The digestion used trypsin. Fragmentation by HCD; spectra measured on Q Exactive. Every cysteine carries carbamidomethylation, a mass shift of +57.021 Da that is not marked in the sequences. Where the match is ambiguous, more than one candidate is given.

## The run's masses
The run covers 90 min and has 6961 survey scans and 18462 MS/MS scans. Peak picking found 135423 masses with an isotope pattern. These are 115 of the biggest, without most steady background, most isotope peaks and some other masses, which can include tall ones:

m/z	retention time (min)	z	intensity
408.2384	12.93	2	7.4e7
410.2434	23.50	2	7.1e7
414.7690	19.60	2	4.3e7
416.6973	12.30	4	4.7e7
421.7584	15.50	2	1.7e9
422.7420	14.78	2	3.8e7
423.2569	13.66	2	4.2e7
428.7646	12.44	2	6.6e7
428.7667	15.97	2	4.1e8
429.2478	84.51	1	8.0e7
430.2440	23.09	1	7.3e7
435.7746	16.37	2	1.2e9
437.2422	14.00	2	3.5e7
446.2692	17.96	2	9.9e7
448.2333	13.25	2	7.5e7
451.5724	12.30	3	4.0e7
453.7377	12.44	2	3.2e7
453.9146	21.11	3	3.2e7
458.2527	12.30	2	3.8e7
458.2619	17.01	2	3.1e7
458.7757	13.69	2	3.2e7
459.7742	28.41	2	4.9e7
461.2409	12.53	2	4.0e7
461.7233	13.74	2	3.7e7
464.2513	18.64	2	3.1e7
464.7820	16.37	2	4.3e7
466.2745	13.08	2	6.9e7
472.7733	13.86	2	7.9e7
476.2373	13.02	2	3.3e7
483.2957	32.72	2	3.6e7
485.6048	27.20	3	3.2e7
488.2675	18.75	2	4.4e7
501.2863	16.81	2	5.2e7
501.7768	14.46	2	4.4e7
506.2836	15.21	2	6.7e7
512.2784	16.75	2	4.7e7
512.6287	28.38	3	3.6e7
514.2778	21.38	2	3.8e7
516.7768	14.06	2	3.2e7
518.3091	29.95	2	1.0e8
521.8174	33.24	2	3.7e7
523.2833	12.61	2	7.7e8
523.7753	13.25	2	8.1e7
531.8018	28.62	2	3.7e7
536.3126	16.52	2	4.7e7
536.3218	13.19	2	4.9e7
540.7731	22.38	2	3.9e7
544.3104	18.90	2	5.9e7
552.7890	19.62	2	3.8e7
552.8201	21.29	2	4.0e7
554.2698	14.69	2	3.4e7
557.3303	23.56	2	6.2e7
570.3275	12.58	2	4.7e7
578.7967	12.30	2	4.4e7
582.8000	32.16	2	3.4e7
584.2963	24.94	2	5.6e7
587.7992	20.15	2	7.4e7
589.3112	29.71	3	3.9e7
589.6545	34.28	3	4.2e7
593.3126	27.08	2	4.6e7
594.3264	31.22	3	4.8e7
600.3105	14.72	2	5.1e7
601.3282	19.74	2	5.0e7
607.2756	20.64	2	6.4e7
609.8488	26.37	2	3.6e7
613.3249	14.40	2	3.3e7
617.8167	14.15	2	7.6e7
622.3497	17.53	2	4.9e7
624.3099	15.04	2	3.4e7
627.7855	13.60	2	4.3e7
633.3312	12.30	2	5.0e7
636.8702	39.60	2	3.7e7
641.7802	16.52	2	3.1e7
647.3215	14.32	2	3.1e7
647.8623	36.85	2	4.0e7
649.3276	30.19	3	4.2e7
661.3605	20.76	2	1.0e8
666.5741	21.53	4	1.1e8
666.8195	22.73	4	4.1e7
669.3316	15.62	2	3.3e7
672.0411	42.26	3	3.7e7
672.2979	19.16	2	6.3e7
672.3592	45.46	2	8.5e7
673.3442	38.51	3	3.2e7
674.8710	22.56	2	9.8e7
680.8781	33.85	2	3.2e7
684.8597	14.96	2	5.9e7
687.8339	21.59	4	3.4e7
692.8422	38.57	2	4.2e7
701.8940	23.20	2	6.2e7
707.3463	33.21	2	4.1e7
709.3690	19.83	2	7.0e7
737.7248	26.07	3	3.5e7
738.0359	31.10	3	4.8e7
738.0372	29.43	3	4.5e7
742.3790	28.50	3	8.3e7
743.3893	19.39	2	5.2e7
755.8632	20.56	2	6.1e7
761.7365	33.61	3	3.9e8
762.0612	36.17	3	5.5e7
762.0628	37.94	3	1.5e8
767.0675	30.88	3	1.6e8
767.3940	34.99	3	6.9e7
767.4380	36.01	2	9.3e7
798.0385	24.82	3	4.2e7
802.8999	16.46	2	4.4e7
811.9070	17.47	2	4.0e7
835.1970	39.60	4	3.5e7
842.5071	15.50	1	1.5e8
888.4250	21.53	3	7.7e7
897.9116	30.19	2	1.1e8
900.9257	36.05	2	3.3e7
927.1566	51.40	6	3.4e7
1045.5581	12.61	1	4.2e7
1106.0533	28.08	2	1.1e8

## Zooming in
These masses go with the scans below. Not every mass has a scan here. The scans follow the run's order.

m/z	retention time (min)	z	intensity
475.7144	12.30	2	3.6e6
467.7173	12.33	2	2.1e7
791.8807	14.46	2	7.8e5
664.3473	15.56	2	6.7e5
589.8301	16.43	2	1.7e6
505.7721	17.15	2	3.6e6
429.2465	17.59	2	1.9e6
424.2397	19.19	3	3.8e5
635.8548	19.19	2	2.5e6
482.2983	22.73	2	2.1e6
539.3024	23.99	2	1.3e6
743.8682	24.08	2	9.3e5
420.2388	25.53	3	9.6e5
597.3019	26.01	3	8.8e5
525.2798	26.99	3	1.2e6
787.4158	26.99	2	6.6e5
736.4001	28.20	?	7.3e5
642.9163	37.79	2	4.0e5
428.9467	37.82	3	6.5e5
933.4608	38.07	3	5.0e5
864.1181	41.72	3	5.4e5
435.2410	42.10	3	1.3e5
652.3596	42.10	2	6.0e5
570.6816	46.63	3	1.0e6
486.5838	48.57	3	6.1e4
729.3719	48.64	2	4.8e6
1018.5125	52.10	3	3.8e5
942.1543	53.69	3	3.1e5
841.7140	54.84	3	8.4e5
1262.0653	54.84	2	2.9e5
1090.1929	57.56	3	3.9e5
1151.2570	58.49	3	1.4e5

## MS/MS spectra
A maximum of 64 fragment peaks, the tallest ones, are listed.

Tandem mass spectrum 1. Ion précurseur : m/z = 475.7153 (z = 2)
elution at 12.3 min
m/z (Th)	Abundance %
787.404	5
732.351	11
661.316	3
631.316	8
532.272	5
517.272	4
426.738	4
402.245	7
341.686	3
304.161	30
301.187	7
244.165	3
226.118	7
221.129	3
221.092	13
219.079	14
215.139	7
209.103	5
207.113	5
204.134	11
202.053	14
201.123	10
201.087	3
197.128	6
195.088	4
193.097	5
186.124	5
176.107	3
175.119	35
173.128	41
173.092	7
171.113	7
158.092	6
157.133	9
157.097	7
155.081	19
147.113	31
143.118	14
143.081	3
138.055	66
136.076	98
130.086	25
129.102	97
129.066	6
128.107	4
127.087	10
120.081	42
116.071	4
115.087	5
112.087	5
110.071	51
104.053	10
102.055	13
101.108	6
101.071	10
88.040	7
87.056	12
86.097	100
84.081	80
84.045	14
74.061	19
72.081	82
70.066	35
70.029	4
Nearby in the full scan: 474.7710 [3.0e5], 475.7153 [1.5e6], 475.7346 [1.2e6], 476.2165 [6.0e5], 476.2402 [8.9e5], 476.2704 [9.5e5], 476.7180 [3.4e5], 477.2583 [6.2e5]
Assignment: AM(ox)AEIDER
Confidence: confident
Marked peaks: 84.045 [imm. E-H2O], 86.097 [imm. L/I], 88.040 [imm. D], 102.055 [imm. E], 104.053 [imm. M], 112.087 [imm. R-NH3], 155.081 [b2-CH4SO], 158.092 [y1-NH3], 175.119 [y1], 219.079 [b2], 226.118 [b3-CH4SO], 304.161 [y2], 532.272 [y4], 661.316 [y5], 732.351 [y6]

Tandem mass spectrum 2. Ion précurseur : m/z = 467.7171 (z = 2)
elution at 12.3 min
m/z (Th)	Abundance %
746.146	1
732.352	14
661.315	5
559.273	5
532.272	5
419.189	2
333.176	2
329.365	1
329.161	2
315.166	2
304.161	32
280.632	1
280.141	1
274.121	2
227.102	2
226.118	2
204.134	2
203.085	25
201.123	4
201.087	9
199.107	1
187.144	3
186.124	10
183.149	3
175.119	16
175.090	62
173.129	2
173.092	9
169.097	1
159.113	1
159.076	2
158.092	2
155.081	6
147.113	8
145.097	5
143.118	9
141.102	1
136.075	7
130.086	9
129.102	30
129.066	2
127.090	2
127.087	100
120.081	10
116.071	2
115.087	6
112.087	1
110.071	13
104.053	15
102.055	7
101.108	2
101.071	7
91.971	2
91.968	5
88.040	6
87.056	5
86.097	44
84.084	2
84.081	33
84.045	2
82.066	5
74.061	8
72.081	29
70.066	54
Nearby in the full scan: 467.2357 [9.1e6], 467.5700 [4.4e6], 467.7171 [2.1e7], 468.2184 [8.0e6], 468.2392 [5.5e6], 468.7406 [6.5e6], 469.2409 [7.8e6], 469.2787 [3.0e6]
Relative to scan 1, the neutral mass is about 16.00 Da lighter. Recurring here: scan 1's y1, y2, y4, y5 and y6. Shifted by that mass: scan 1's b2 to 203.085.
Assignment: AMAEIDER
Confidence: probable
Marked peaks: 84.045 [imm. E-H2O], 86.097 [imm. L/I], 88.040 [imm. D], 102.055 [imm. E], 104.053 [imm. M], 112.087 [imm. R-NH3], 158.092 [y1-NH3], 175.090 [a2], 175.119 [y1], 203.085 [b2], 274.121 [b3], 304.161 [y2], 419.189 [y3], 532.272 [y4], 661.315 [y5], 732.352 [y6]

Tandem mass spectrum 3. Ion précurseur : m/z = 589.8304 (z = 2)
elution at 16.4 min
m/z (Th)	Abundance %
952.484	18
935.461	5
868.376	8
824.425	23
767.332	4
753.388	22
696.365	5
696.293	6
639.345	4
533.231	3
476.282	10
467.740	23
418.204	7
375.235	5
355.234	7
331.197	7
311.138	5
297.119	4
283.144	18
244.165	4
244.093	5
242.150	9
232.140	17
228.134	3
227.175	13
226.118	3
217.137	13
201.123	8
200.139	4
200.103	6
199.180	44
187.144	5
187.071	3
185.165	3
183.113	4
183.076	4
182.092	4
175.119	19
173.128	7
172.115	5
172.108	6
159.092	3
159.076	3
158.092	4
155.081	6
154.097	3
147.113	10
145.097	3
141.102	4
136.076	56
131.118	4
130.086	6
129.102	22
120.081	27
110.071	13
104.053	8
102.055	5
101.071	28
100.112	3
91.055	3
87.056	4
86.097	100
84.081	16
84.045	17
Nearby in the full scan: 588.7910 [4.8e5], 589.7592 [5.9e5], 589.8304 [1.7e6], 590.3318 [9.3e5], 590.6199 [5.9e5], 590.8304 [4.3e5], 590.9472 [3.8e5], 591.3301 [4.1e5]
Assignment: IIQAGGYTSIR
Confidence: confident
Marked peaks: 84.045 [imm. Q-NH3], 86.097 [imm. L/I], 101.071 [imm. Q], 136.076 [imm. Y], 158.092 [y1-NH3], 172.108 [QA-CO internal], 173.128 [SI-CO internal], 175.119 [y1], 183.113 [SI-H2O internal], 199.180 [a2], 200.103 [QA internal], 201.123 [SI internal], 227.175 [b2], 242.150 [IQ internal], 355.234 [b3], 375.235 [y3], 467.740 [y9-H2O²⁺], 476.282 [y4], 639.345 [y5], 696.365 [y6], 753.388 [y7], 824.425 [y8], 935.461 [y9-NH3], 952.484 [y9]

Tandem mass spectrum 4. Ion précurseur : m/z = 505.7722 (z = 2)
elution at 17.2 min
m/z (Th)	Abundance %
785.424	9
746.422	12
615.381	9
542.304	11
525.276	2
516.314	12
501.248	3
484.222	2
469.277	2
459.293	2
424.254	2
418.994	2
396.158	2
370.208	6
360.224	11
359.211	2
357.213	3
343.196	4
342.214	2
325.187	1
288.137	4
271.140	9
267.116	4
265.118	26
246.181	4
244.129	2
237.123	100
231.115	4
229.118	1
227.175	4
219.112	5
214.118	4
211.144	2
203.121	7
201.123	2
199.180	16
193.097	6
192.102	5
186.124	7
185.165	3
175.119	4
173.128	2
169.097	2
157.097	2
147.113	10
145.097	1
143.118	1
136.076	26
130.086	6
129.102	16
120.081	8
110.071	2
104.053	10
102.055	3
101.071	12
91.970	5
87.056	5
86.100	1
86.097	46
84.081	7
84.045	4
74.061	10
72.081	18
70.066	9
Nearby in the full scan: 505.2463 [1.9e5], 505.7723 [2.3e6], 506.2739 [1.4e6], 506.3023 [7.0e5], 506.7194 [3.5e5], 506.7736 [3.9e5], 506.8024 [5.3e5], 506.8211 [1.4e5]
Assignment: TYMVGVNVK
Confidence: confident
Marked peaks: 72.081 [imm. V], 74.061 [a1], 84.081 [imm. K-NH3], 87.056 [imm. N], 104.053 [imm. M], 129.102 [y1-H2O], 130.086 [y1-NH3], 136.076 [imm. Y], 147.113 [y1], 157.097 [VG internal], 186.124 [VN-CO internal], 203.121 [MV-CO internal], 214.118 [VN internal], 231.115 [MV internal], 237.123 [a2], 246.181 [y2], 265.118 [b2], 271.140 [GVN internal], 288.137 [MVG internal], 342.214 [y3-H2O], 343.196 [y3-NH3], 360.224 [y3], 370.208 [VGVN internal], 396.158 [b3], 459.293 [y4], 516.314 [y5], 615.381 [y6], 746.422 [y7]

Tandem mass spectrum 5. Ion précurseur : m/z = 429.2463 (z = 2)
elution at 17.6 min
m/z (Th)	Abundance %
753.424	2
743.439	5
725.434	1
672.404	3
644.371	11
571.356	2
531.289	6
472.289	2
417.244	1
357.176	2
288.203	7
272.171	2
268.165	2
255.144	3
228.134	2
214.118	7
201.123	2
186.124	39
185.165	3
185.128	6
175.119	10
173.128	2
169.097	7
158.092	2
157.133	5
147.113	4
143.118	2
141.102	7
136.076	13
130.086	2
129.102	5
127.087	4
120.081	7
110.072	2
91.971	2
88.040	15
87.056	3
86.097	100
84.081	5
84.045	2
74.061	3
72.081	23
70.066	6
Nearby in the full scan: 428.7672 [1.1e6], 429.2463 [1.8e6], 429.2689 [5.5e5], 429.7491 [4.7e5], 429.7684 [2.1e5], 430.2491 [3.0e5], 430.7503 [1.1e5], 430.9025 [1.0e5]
Assignment: NVLNELR
Confidence: confident
Marked peaks: 72.081 [imm. V], 84.045 [imm. E-H2O], 86.097 [imm. L/I], 87.056 [a1], 158.092 [y1-NH3], 175.119 [y1], 186.124 [a2], 214.118 [b2], 228.134 [LN internal], 288.203 [y2], 357.176 [LNE internal], 417.244 [y3], 531.289 [y4], 644.371 [y5], 725.434 [y6-H2O], 743.439 [y6]

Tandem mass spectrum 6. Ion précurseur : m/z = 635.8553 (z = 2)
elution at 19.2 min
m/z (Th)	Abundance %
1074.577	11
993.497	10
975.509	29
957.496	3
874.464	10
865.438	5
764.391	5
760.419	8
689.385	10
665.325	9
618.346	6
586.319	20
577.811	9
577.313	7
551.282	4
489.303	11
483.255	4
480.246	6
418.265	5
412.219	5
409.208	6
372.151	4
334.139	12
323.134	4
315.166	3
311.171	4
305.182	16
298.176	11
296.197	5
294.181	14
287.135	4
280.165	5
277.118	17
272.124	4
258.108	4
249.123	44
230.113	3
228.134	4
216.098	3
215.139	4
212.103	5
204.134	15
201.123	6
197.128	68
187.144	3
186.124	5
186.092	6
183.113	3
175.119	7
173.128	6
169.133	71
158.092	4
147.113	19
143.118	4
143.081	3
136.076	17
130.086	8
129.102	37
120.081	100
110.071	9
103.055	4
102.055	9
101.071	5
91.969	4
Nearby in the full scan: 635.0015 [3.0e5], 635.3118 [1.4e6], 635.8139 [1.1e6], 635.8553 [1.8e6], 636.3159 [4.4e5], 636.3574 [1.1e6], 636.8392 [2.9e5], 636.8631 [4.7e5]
Assignment: VPVTNAAEALTGK
Confidence: confident
Marked peaks: 102.055 [imm. E], 129.102 [y1-H2O], 130.086 [y1-NH3], 143.081 [AA internal], 147.113 [y1], 169.133 [a2], 173.128 [VT-CO internal], 183.113 [VT-H2O internal], 186.124 [y2-H2O], 187.144 [LT-CO internal], 197.128 [b2], 201.123 [VT internal], 204.134 [y2], 215.139 [LT internal], 216.098 [TN internal], 272.124 [AAE internal], 280.165 [PVT-H2O internal], 287.135 [TNA internal], 296.197 [b3], 298.176 [PVT internal], 305.182 [y3], 315.166 [VTN internal], 412.219 [PVTN internal], 418.265 [y4], 483.255 [PVTNA internal], 489.303 [y5], 577.313 [y12-H2O²⁺], 577.811 [y12-NH3²⁺], 586.319 [y12²⁺], 618.346 [y6], 689.385 [y7], 760.419 [y8], 764.391 [b8-H2O], 874.464 [y9], 957.496 [y10-H2O], 975.509 [y10], 1074.577 [y11]
Further peaks fit a co-eluting peptide: FEGATVNAADFK (2+), giving 277.118 [b2], 294.181 [y2], 334.139 [b3], 409.208 [y3], 480.246 [y4], 551.282 [y5], 665.325 [y6], 865.438 [y8], 993.497 [y10]

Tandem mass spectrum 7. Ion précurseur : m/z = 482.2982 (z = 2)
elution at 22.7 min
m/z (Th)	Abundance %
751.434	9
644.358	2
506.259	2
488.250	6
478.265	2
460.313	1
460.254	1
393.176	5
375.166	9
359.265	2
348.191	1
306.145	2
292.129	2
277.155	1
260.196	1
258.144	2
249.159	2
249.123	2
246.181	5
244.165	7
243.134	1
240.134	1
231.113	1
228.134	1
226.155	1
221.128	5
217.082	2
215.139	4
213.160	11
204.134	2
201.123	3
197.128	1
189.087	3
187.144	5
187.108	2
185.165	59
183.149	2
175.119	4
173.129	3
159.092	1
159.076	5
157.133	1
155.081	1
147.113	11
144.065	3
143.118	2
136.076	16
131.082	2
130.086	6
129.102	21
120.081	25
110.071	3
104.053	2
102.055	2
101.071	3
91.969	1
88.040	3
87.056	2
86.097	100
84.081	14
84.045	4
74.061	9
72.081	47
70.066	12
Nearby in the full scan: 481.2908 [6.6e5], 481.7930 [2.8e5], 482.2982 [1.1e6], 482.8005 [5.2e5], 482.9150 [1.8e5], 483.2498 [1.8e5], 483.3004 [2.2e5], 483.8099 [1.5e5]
Assignment: LVSGFTIVK
Confidence: likely
Marked peaks: 72.081 [imm. V], 74.061 [imm. T], 84.081 [imm. K-NH3], 86.097 [imm. L/I], 120.081 [imm. F], 129.102 [y1-H2O], 130.086 [y1-NH3], 147.113 [y1], 185.165 [a2], 187.108 [VS internal], 187.144 [TI-CO internal], 197.128 [TI-H2O internal], 213.160 [b2], 215.139 [TI internal], 221.128 [FT-CO internal], 231.113 [FT-H2O internal], 246.181 [y2], 249.123 [FT internal], 292.129 [SGF internal], 306.145 [GFT internal], 359.265 [y3], 393.176 [SGFT internal], 460.313 [y4], 751.434 [y7]

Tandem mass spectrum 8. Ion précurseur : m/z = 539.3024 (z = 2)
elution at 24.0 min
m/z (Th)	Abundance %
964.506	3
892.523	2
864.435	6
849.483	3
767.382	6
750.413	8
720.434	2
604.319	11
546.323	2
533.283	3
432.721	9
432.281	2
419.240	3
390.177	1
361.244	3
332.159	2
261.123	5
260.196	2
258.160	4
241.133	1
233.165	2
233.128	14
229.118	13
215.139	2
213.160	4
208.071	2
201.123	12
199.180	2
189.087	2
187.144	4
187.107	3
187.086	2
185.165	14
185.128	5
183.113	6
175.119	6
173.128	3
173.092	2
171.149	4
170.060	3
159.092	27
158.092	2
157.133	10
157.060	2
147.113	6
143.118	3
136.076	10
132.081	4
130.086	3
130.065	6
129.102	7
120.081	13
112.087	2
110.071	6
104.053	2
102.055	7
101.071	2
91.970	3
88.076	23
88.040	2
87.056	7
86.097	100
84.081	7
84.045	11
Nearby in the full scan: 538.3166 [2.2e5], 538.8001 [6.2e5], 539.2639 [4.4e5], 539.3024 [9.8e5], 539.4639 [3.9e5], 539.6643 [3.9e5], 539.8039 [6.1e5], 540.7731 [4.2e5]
Assignment: IDVGFNATLK
Confidence: confident
Marked peaks: 84.081 [imm. K-NH3], 86.097 [imm. L/I], 87.056 [imm. N], 88.040 [imm. D], 120.081 [imm. F], 129.102 [y1-H2O], 130.086 [y1-NH3], 147.113 [y1], 201.123 [a2], 229.118 [b2], 260.196 [y2], 361.244 [y3], 390.177 [GFNA internal], 432.281 [y4], 546.323 [y5], 750.413 [y7], 849.483 [y8], 964.506 [y9]

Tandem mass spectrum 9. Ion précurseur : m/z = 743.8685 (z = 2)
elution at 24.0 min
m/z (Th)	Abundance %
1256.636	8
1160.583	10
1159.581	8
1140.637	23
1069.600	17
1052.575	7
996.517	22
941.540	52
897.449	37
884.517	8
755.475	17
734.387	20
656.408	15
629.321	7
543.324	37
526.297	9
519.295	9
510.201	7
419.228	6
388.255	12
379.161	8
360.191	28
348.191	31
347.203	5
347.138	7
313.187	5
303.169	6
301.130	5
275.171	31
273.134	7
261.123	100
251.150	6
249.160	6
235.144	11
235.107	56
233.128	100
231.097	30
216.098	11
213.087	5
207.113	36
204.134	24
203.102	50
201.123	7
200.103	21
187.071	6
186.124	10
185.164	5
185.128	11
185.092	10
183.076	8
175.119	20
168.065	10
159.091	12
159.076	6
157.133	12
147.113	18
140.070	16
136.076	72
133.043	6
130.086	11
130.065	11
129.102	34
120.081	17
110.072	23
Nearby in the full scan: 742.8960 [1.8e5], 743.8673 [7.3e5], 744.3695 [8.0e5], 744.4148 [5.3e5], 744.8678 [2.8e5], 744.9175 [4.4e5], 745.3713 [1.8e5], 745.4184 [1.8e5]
Assignment: TEPYVYSQMIAGK
Confidence: confident
Marked peaks: 129.102 [y1-H2O], 130.086 [y1-NH3], 136.076 [imm. Y], 147.113 [y1], 186.124 [y2-H2O], 203.102 [a2], 204.134 [y2], 213.087 [b2-H2O], 231.097 [b2], 275.171 [y3], 347.138 [SQM internal], 360.191 [PYV internal], 379.161 [YSQ internal], 388.255 [y4], 510.201 [YSQM internal], 519.295 [y5], 734.387 [y7], 897.449 [y8], 996.517 [y9], 1159.581 [y10], 1160.583 [y10 isotope], 1256.636 [y11]

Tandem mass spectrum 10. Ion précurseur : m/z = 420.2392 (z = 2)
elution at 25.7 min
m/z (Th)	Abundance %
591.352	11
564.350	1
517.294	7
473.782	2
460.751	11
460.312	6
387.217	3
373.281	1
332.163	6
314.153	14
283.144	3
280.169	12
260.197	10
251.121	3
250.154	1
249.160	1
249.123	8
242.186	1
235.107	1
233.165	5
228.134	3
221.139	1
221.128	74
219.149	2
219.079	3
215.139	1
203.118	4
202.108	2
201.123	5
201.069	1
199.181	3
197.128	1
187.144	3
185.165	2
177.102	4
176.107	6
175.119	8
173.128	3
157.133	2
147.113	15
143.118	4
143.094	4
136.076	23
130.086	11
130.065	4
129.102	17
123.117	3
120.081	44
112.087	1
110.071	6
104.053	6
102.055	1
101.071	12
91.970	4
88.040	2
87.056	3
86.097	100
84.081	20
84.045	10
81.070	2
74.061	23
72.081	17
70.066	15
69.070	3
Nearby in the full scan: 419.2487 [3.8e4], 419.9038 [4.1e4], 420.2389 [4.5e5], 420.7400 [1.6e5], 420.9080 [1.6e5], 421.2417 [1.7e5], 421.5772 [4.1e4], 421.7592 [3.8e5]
Assignment: FTMSILK
Confidence: likely
Marked peaks: 74.061 [imm. T], 84.081 [imm. K-NH3], 86.097 [imm. L/I], 104.053 [imm. M], 120.081 [imm. F], 129.102 [y1-H2O], 130.086 [y1-NH3], 147.113 [y1], 173.128 [SI-CO internal], 201.069 [MS-H2O internal], 201.123 [SI internal], 219.079 [MS internal], 221.128 [a2], 242.186 [y2-H2O], 249.123 [b2], 260.197 [y2], 314.153 [MSI-H2O internal], 332.163 [MSI internal], 373.281 [y3], 460.312 [y4], 591.352 [y5]

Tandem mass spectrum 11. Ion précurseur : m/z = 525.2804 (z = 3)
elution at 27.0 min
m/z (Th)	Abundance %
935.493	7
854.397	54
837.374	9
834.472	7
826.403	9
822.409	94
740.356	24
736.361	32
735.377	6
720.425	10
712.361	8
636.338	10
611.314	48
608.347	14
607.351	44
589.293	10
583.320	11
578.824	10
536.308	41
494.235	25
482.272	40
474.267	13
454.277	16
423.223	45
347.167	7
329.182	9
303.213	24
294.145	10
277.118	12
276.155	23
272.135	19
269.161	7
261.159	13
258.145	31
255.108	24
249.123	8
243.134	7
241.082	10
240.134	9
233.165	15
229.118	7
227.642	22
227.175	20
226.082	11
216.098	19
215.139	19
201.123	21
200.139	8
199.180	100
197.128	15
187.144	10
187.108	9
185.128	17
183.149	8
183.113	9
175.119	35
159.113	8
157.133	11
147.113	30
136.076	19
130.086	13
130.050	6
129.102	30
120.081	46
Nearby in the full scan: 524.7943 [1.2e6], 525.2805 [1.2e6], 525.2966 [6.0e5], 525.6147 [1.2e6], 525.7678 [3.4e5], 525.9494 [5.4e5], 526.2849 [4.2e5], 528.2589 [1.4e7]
Assignment: DRPIEENLALFEK
Confidence: confident
Marked peaks: 120.081 [imm. F], 129.102 [y1-H2O], 130.086 [y1-NH3], 147.113 [y1], 255.108 [b2-NH3], 258.145 [y2-H2O], 272.135 [b2], 276.155 [y2], 423.223 [y3], 454.277 [a4], 482.272 [b4], 536.308 [y4], 583.320 [a5], 611.314 [b5], 712.361 [a6], 720.425 [y6], 740.356 [b6], 826.403 [a7], 834.472 [y7], 837.374 [b7-NH3], 854.397 [b7]

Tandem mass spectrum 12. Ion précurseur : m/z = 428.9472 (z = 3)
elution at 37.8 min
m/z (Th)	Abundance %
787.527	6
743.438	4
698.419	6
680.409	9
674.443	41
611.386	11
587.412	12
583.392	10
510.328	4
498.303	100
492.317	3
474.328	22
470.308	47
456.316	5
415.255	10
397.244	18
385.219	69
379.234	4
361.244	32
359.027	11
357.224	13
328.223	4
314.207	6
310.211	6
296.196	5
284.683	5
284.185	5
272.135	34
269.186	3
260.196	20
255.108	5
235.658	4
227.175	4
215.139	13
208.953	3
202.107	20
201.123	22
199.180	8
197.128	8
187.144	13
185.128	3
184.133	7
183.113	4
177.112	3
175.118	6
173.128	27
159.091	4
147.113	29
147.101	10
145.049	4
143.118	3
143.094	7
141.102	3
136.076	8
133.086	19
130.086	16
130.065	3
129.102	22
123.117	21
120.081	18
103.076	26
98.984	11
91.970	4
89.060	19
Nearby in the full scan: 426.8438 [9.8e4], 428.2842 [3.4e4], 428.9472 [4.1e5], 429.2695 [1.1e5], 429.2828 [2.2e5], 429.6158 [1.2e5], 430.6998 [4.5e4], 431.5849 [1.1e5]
Assignment: RDLIISLITLK
Confidence: confident
Marked peaks: 129.102 [y1-H2O], 130.086 [y1-NH3], 147.113 [y1], 173.128 [IS-CO internal], 183.113 [IS-H2O internal], 187.144 [IT-CO internal], 197.128 [IT-H2O internal], 199.180 [LI-CO internal], 201.123 [IS internal], 215.139 [IT internal], 227.175 [LI internal], 255.108 [b2-NH3], 260.196 [y2], 272.135 [b2], 296.196 [IIS-H2O internal], 310.211 [LIT-H2O internal], 314.207 [IIS internal], 328.223 [LIT internal], 357.224 [a3], 361.244 [y3], 385.219 [b3], 415.255 [SLIT internal], 456.316 [y4-H2O], 470.308 [a4], 474.328 [y4], 498.303 [b4], 583.392 [a5], 587.412 [y5], 611.386 [b5], 674.443 [y6], 680.409 [b6-H2O], 698.419 [b6], 787.527 [y7]

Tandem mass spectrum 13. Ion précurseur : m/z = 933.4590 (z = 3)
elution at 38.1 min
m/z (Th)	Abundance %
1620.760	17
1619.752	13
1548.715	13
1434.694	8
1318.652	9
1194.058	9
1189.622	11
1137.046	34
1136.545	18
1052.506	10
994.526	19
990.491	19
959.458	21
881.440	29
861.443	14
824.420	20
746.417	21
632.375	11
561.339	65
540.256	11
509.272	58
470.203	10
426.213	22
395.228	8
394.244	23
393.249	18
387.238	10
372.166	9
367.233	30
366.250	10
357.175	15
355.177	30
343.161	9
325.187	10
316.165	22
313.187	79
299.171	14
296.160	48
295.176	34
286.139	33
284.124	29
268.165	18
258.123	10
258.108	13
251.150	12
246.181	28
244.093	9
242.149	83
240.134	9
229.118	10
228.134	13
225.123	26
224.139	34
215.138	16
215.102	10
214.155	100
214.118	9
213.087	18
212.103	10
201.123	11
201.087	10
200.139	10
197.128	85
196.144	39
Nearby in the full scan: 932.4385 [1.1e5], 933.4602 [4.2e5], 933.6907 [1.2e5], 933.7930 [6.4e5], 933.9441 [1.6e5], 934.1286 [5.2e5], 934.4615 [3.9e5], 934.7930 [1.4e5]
Assignment: QLAVDPAWANLADDEAKEDNAPAFVK
Confidence: confident
Marked peaks: 197.128 [y3²⁺], 200.139 [AK internal], 201.087 [EA internal], 213.087 [DP internal], 214.155 [a2], 215.102 [VD internal], 224.139 [b2-H2O], 225.123 [b2-NH3], 228.134 [NL internal], 240.134 [APA internal], 242.149 [b2], 246.181 [y2], 258.123 [AW internal], 284.124 [DPA internal], 286.139 [AVD internal], 295.176 [b3-H2O], 296.160 [b3-NH3], 299.171 [ANL internal], 313.187 [b3], 316.165 [PAF internal], 355.177 [PAW internal], 372.166 [WAN internal], 393.249 [y3], 394.244 [b4-H2O], 395.228 [b4-NH3], 426.213 [PAWA internal], 470.203 [DPAW internal], 509.272 [b5-H2O], 540.256 [PAWAN internal], 561.339 [y5], 632.375 [y6], 746.417 [y7], 861.443 [y8], 959.458 [y18²⁺], 990.491 [y9], 1052.506 [y19²⁺], 1136.545 [y21²⁺], 1137.046 [y21²⁺ isotope], 1189.622 [y11], 1194.058 [y22²⁺], 1318.652 [y12], 1548.715 [y14], 1619.752 [y15], 1620.760 [y15 isotope]

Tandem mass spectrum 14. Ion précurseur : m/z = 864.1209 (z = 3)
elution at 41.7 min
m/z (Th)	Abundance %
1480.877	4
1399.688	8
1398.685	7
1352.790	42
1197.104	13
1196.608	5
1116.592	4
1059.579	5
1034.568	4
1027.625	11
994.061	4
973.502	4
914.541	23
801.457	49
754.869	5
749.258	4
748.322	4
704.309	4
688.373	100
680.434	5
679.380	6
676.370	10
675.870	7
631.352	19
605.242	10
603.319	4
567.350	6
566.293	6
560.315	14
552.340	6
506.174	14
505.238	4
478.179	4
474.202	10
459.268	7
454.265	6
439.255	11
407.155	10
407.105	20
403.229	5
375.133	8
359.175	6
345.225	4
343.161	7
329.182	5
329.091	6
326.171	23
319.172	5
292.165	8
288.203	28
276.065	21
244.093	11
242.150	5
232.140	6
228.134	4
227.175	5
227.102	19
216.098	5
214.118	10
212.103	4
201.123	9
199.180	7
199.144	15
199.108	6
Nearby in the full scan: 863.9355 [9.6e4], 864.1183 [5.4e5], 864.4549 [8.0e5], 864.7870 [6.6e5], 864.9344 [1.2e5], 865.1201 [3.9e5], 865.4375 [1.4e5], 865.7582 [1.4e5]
Assignment: VVCDMVNEYKPEVLLIGATNIGR
Confidence: confident
Marked peaks: 199.108 [PE-CO internal], 199.144 [b2], 199.180 [LL-CO internal], 214.118 [VN internal], 216.098 [TN internal], 227.102 [PE internal], 227.175 [LL internal], 228.134 [NI internal], 232.140 [y2], 242.150 [IGA internal], 244.093 [NE internal], 276.065 [CD internal], 292.165 [YK internal], 326.171 [PEV internal], 343.161 [VNE internal], 345.225 [y3], 359.175 [b3], 375.133 [VCD internal], 407.105 [CDM internal], 407.155 [NEY internal], 439.255 [PEVL internal], 454.265 [KPEV internal], 459.268 [y4], 474.202 [b4], 506.174 [VCDM internal], 552.340 [PEVLL internal], 560.315 [y5], 605.242 [b5], 631.352 [y6], 688.373 [y7], 704.309 [b6], 801.457 [y8], 914.541 [y9], 1027.625 [y10], 1116.592 [y20²⁺], 1196.608 [y21²⁺], 1197.104 [y21²⁺ isotope], 1352.790 [y13], 1480.877 [y14]
Further peaks fit a co-eluting peptide: TVQGCFNQLLYDIR (2+), giving 201.123 [b2], 288.203 [y2], 329.182 [b3], 403.229 [y3], 566.293 [y4], 679.380 [y5], 1034.568 [y8], 1398.685 [y11]

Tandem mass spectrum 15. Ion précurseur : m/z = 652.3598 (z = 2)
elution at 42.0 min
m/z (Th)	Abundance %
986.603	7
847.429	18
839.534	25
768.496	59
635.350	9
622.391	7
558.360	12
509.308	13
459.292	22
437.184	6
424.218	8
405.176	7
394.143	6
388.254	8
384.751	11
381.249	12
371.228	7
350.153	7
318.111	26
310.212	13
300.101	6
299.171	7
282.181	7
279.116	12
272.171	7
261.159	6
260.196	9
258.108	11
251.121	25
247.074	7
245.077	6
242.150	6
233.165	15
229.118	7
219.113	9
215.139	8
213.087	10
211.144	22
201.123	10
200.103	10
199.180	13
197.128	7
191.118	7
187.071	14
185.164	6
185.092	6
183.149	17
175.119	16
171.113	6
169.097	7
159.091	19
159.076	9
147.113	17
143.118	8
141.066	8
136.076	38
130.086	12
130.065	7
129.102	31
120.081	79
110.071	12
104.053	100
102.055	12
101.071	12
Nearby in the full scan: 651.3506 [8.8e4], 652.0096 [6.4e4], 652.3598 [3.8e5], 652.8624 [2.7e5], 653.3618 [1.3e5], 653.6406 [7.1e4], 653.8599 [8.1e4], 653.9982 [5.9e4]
Assignment: ADMFAPLVAQLK
Confidence: confident
Marked peaks: 101.071 [imm. Q], 104.053 [imm. M], 120.081 [imm. F], 129.102 [y1-H2O], 130.086 [y1-NH3], 143.118 [VA-CO internal], 147.113 [y1], 159.076 [a2], 169.097 [AP internal], 171.113 [VA internal], 183.149 [PL-CO internal], 187.071 [b2], 191.118 [FA-CO internal], 200.103 [AQ internal], 211.144 [PL internal], 219.113 [FA internal], 242.150 [QL internal], 247.074 [DM internal], 251.121 [MF-CO internal], 260.196 [y2], 279.116 [MF internal], 282.181 [APL internal], 299.171 [VAQ internal], 300.101 [b3-H2O], 310.212 [PLV internal], 318.111 [b3], 350.153 [MFA internal], 371.228 [y3-NH3], 381.249 [APLV internal], 384.751 [y7²⁺], 388.254 [y3], 394.143 [DMF internal], 459.292 [y4], 509.308 [PLVAQ internal], 558.360 [y5], 622.391 [PLVAQL internal], 768.496 [y7], 839.534 [y8], 986.603 [y9]

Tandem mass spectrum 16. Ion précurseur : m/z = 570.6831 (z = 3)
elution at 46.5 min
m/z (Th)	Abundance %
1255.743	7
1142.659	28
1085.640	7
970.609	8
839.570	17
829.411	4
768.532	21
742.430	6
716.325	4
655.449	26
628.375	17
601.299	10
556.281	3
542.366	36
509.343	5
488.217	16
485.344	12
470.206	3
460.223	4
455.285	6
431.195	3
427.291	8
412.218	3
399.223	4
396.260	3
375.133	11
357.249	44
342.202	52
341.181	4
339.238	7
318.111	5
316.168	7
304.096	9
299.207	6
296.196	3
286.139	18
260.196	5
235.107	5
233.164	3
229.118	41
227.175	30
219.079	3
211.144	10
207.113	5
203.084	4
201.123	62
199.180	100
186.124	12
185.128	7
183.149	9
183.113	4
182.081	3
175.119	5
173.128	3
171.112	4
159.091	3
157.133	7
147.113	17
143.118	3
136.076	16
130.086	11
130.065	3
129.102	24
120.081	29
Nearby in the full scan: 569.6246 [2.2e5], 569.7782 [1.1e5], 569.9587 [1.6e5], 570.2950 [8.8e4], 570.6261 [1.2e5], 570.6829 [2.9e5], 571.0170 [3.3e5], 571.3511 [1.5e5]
Assignment: LLDIIGDMALIGKPIK
Confidence: confident
Marked peaks: 129.102 [y1-H2O], 130.086 [y1-NH3], 143.118 [IG-CO internal], 147.113 [y1], 157.133 [AL-CO internal], 171.112 [IG internal], 183.149 [PI-CO internal], 185.128 [AL internal], 186.124 [GK internal], 199.180 [a2], 201.123 [LD-CO internal], 203.084 [MA internal], 211.144 [PI internal], 227.175 [b2], 229.118 [LD internal], 260.196 [y2], 286.139 [IGD internal], 299.207 [IGK internal], 304.096 [GDM internal], 316.168 [MAL internal], 318.111 [DMA internal], 339.238 [y3-H2O], 342.202 [b3], 357.249 [y3], 375.133 [GDMA internal], 396.260 [IGKP internal], 399.223 [DIIG internal], 427.291 [a4], 431.195 [DMAL internal], 455.285 [b4], 485.344 [y4], 542.366 [y5], 628.375 [y12²⁺], 655.449 [y6], 742.430 [y14²⁺], 768.532 [y7], 839.570 [y8], 970.609 [y9], 1085.640 [y10], 1142.659 [y11], 1255.743 [y12]

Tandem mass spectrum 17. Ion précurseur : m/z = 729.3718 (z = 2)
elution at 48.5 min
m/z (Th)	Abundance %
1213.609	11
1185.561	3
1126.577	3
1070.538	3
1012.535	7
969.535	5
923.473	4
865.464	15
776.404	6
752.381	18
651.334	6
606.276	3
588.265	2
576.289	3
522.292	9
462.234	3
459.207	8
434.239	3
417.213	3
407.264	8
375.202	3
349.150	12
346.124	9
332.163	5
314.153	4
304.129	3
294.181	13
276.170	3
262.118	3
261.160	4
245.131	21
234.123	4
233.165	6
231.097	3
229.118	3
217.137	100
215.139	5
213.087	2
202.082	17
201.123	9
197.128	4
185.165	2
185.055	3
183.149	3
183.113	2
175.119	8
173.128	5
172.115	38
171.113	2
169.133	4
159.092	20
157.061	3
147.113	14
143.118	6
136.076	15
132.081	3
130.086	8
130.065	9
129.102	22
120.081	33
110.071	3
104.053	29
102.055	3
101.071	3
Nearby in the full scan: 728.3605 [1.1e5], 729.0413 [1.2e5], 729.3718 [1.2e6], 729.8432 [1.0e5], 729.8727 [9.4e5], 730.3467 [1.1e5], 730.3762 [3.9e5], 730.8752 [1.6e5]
Assignment: MLSNFLTEDLFK
Confidence: confident
Marked peaks: 102.055 [imm. E], 104.053 [imm. M], 120.081 [imm. F], 129.102 [y1-H2O], 130.086 [y1-NH3], 147.113 [y1], 173.128 [LS-CO internal], 183.113 [LS-H2O internal], 197.128 [LT-H2O internal], 201.123 [LS internal], 202.082 [SN internal], 213.087 [TE-H2O internal], 215.139 [LT internal], 217.137 [a2], 229.118 [DL internal], 231.097 [TE internal], 233.165 [FL-CO internal], 234.123 [NF-CO internal], 245.131 [b2], 261.160 [FL internal], 262.118 [NF internal], 276.170 [y2-H2O], 294.181 [y2], 314.153 [b3-H2O], 332.163 [b3], 346.124 [TED internal], 349.150 [SNF internal], 375.202 [NFL internal], 407.264 [y3], 459.207 [LTED internal], 462.234 [LSNF internal], 522.292 [y4], 651.334 [y5], 752.381 [y6], 865.464 [y7], 1012.535 [y8], 1126.577 [y9], 1213.609 [y10]

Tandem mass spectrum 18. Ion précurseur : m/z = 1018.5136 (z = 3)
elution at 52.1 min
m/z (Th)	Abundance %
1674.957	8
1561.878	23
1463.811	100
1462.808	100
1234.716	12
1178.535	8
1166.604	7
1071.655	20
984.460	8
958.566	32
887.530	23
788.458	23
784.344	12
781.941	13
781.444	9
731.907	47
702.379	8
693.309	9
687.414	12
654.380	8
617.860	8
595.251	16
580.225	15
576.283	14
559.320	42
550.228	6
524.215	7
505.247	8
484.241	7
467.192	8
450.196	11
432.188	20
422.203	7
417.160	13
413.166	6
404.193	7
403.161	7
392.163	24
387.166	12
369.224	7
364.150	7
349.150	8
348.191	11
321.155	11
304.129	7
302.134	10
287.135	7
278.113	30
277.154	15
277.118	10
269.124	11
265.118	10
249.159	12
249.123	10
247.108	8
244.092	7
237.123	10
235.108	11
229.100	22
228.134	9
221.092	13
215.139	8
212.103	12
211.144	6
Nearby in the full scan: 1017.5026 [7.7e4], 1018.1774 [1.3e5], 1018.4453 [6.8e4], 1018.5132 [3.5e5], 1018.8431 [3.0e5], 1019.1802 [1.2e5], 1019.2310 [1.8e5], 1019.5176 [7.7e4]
Assignment: YGGATYW(ox)DTEAFIVPMYLAVTKPSVTR with an M+1 precursor
Confidence: confident
Marked peaks: 221.092 [b2], 229.100 [PM internal], 237.123 [TY-CO internal], 247.108 [TY-H2O internal], 249.159 [YL-CO internal], 265.118 [TY internal], 277.154 [YL internal], 278.113 [b3], 287.135 [GGAT internal], 302.134 [TEA internal], 321.155 [a4], 348.191 [YLA internal], 349.150 [b4], 392.163 [PMY internal], 417.160 [DTEA internal], 422.203 [a5], 432.188 [b5-H2O], 450.196 [b5], 467.192 [TYW(ox) internal], 505.247 [PMYL internal], 559.320 [y5], 576.283 [PMYLA internal], 595.251 [b6-H2O], 617.860 [y11²⁺], 687.414 [y6], 731.907 [y13²⁺], 781.444 [y14²⁺], 781.941 [y14²⁺ isotope], 788.458 [y7], 887.530 [y8], 958.566 [y9], 1071.655 [y10], 1234.716 [y11], 1462.808 [y13], 1463.811 [y13 isotope], 1561.878 [y14], 1674.957 [y15]

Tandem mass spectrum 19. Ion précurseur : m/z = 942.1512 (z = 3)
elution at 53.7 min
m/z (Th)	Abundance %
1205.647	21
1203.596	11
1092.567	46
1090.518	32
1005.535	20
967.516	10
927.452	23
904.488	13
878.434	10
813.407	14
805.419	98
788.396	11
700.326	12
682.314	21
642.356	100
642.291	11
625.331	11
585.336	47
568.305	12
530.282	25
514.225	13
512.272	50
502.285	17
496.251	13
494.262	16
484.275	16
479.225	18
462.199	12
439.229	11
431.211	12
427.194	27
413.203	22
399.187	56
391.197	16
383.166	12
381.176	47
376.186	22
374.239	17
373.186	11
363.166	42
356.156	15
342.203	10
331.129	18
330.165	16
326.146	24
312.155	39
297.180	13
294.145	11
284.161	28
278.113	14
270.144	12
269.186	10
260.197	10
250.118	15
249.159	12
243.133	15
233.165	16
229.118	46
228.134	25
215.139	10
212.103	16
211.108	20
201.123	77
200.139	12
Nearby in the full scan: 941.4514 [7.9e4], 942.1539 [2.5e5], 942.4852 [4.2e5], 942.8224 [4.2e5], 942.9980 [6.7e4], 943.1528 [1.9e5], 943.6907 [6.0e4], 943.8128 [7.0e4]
Assignment: EVTSLPGSNASSVLNYISTVYGPNNIK
Confidence: probable
Marked peaks: 200.139 [LN-CO internal], 201.123 [a2], 211.108 [b2-H2O], 212.103 [PN internal], 228.134 [LN internal], 229.118 [b2], 250.118 [NY-CO internal], 260.197 [y2], 278.113 [NY internal], 312.155 [b3-H2O], 326.146 [PNN internal], 330.165 [b3], 356.156 [PGSN internal], 374.239 [y3], 383.166 [GPNN internal], 391.197 [LNY internal], 399.187 [b4-H2O], 427.194 [PGSNA internal], 439.229 [PNNI internal], 494.262 [y9-H2O²⁺], 502.285 [a5], 512.272 [b5-H2O], 514.225 [PGSNAS internal], 530.282 [b5], 568.305 [y5-NH3], 585.336 [y5], 625.331 [y6-NH3], 642.356 [y6], 788.396 [y7-NH3], 805.419 [y7], 904.488 [y8], 1005.535 [y9], 1092.567 [y10], 1205.647 [y11]

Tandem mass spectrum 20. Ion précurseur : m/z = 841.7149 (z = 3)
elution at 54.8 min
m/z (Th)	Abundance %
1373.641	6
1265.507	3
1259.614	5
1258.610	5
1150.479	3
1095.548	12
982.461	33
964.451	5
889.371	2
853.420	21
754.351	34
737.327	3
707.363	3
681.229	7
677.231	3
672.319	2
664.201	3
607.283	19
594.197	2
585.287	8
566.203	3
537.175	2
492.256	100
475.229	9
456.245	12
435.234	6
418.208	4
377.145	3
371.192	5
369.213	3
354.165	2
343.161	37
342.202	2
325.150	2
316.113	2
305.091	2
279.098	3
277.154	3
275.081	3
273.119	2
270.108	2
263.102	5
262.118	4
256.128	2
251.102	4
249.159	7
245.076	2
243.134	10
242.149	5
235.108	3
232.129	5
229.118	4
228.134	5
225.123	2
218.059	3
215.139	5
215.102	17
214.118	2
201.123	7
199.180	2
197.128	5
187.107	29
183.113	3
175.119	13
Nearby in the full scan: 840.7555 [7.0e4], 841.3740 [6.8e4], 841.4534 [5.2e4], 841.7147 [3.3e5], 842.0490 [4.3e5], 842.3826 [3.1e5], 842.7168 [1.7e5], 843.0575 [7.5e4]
Assignment: DVQLESGCNFDYIEVFDGPYR
Confidence: confident
Marked peaks: 175.119 [y1], 187.107 [a2], 201.123 [EV-CO internal], 215.102 [b2], 215.139 [LE-CO internal], 218.059 [GC internal], 225.123 [LE-H2O internal], 228.134 [VQ internal], 229.118 [EV internal], 235.108 [FD-CO internal], 242.149 [QL internal], 243.134 [LE internal], 249.159 [YI-CO internal], 251.102 [DY-CO internal], 262.118 [NF internal], 263.102 [FD internal], 270.108 [DGP internal], 275.081 [CN internal], 277.154 [YI internal], 279.098 [DY internal], 305.091 [SGC internal], 325.150 [b3-H2O], 342.202 [IEV internal], 343.161 [b3], 371.192 [QLE internal], 377.145 [NFD internal], 418.208 [y3-NH3], 435.234 [y3], 456.245 [b4], 475.229 [y4-NH3], 492.256 [y4], 537.175 [CNFD internal], 585.287 [b5], 607.283 [y5], 672.319 [b6], 737.327 [y6-NH3], 754.351 [y6], 853.420 [y7], 889.371 [b8], 964.451 [y8-H2O], 982.461 [y8], 1095.548 [y9], 1150.479 [b10], 1258.610 [y10], 1259.614 [y10 isotope], 1265.507 [b11], 1373.641 [y11]

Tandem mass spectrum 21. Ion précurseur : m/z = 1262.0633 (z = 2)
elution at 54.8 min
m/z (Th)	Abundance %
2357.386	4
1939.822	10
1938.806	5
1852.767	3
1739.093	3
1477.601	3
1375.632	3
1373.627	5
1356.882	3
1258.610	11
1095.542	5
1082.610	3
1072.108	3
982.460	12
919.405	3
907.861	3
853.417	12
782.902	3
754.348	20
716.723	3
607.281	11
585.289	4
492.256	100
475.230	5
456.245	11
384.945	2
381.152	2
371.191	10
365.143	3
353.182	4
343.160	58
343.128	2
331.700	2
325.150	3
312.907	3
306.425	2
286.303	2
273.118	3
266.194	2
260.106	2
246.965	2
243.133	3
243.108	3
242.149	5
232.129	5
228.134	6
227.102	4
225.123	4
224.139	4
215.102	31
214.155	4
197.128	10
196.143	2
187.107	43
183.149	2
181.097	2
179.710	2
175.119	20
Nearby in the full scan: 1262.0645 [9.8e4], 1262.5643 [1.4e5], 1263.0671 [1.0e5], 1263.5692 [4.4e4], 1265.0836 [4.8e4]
Same neutral mass as scan 20, at another charge and at about the same time. The peaks in common include that scan's y4, y5, y6, y7, y8, y9, y10 and y11.
Assignment: DVQLESGCNFDYIEVFDGPYR
Confidence: confident
Marked peaks: 175.119 [y1], 187.107 [a2], 214.155 [QL-CO internal], 215.102 [b2], 225.123 [LE-H2O internal], 228.134 [VQ internal], 242.149 [QL internal], 243.133 [LE internal], 325.150 [b3-H2O], 343.160 [b3], 353.182 [QLE-H2O internal], 371.191 [QLE internal], 456.245 [b4], 475.230 [y4-NH3], 492.256 [y4], 585.289 [b5], 607.281 [y5], 754.348 [y6], 853.417 [y7], 982.460 [y8], 1095.542 [y9], 1258.610 [y10], 1373.627 [y11]

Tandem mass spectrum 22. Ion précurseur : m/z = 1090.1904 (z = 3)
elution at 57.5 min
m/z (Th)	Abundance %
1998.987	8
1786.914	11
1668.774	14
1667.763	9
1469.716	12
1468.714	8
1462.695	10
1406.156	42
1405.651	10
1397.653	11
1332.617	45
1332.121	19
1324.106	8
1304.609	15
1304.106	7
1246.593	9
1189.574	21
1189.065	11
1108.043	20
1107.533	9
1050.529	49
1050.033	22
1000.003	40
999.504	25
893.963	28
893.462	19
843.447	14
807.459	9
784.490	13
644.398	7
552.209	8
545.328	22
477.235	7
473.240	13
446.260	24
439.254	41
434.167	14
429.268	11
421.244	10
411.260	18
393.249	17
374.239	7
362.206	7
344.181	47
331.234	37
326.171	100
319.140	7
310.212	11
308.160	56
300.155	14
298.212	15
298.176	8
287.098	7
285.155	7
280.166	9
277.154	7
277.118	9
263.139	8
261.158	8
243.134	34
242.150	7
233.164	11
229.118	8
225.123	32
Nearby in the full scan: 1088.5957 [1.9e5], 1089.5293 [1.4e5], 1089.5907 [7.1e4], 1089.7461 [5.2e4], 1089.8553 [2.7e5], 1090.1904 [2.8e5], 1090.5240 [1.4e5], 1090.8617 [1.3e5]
Assignment: ELTIFGN(deam)DYDTPDGTCIRDYIYVVDLAK with an M+1 precursor
Confidence: probable
Other contenders: ELTIFGNDYDTPDGTCIRDYIYVVDLAK with an M+2 precursor (unlikely)
The 1 Da shift has two readings: isotope or deamidation.
Marked peaks, assuming the first: 225.123 [b2-H2O], 229.118 [DL internal], 233.164 [IF-CO internal], 243.134 [b2], 261.158 [IF internal], 263.139 [YV internal], 277.154 [YI internal], 300.155 [DLA internal], 326.171 [b3-H2O], 331.234 [y3], 344.181 [b3], 362.206 [TIF internal], 439.254 [b4-H2O], 446.260 [y4], 477.235 [YVVD internal], 545.328 [y5], 644.398 [y6], 807.459 [y7], 893.462 [y15²⁺], 893.963 [y15²⁺ isotope], 999.504 [y17²⁺], 1000.003 [y17²⁺ isotope], 1050.033 [y18²⁺], 1050.529 [y18²⁺ isotope], 1107.533 [y19²⁺], 1108.043 [y19²⁺ isotope], 1189.065 [y20²⁺], 1189.574 [y20²⁺ isotope], 1246.593 [y21²⁺], 1304.106 [y22²⁺], 1304.609 [y22²⁺ isotope], 1324.106 [y23-NH3²⁺], 1332.617 [y23²⁺], 1406.156 [y24²⁺], 1462.695 [y25²⁺]

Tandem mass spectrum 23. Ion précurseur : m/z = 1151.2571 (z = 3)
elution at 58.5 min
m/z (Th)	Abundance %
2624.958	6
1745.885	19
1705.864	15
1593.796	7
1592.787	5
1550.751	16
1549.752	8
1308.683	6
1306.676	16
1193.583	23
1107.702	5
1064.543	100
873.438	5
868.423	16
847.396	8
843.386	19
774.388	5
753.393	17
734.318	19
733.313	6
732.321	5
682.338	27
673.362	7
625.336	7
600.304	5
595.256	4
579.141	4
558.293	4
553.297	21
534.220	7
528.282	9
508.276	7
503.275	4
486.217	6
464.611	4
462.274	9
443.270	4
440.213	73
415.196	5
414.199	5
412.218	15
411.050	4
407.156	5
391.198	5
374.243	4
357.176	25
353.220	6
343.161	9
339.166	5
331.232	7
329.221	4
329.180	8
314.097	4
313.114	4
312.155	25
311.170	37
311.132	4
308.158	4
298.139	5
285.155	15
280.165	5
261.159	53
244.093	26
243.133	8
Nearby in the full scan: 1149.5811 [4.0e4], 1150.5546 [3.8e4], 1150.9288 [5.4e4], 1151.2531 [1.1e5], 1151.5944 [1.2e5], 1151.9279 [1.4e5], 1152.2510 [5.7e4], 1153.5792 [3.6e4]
Assignment: FLLGNLNDFKDTDVLPVNELEPVDQYMLAK with an M+1 precursor
Confidence: probable
Marked peaks: 261.159 [b2], 285.155 [LGN internal], 311.170 [PVN internal], 312.155 [PVD internal], 331.232 [y3], 339.166 [NEL-H2O internal], 343.161 [LND internal], 357.176 [NEL internal], 374.243 [b3], 391.198 [DFK internal], 407.156 [DQY internal], 440.213 [PVNE internal], 462.274 [y4], 486.217 [NELE internal], 528.282 [b5-NH3], 553.297 [PVNEL internal], 625.336 [y5], 682.338 [PVNELE internal], 734.318 [PVDQYM internal], 753.393 [y6], 868.423 [y7], 873.438 [y15²⁺], 1064.543 [y9], 1193.583 [y10], 1306.676 [y11], 1549.752 [y13], 1550.751 [y13 isotope], 1592.787 [b14], 1593.796 [b14 isotope], 1705.864 [b15], 1745.885 [y15]

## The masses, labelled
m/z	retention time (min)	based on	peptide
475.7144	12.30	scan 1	AM(ox)AEIDER
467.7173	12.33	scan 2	AMAEIDER
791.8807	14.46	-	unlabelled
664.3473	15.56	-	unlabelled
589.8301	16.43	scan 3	IIQAGGYTSIR
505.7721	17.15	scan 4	TYMVGVNVK
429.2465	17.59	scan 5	NVLNELR
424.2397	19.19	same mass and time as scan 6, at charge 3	VPVTNAAEALTGK
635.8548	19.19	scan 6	VPVTNAAEALTGK
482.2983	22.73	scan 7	LVSGFTIVK (uncertain)
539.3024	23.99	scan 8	IDVGFNATLK
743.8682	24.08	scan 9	TEPYVYSQMIAGK
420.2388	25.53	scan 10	FTMSILK (uncertain)
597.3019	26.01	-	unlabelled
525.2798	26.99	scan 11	DRPIEENLALFEK
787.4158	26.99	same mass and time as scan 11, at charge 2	DRPIEENLALFEK
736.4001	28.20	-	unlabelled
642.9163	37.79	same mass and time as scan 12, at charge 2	RDLIISLITLK
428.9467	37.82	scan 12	RDLIISLITLK
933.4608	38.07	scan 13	QLAVDPAWANLADDEAKEDNAPAFVK
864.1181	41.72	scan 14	VVCDMVNEYKPEVLLIGATNIGR
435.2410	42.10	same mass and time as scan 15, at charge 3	ADMFAPLVAQLK
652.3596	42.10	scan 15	ADMFAPLVAQLK
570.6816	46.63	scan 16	LLDIIGDMALIGKPIK
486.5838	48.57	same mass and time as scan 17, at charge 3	MLSNFLTEDLFK
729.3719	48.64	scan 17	MLSNFLTEDLFK
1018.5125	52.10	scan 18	YGGATYW(ox)DTEAFIVPMYLAVTKPSVTR with an M+1 precursor
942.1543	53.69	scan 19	EVTSLPGSNASSVLNYISTVYGPNNIK
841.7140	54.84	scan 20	DVQLESGCNFDYIEVFDGPYR
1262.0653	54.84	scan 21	DVQLESGCNFDYIEVFDGPYR
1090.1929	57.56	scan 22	ELTIFGN(deam)DYDTPDGTCIRDYIYVVDLAK with an M+1 precursor
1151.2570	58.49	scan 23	FLLGNLNDFKDTDVLPVNELEPVDQYMLAK with an M+1 precursor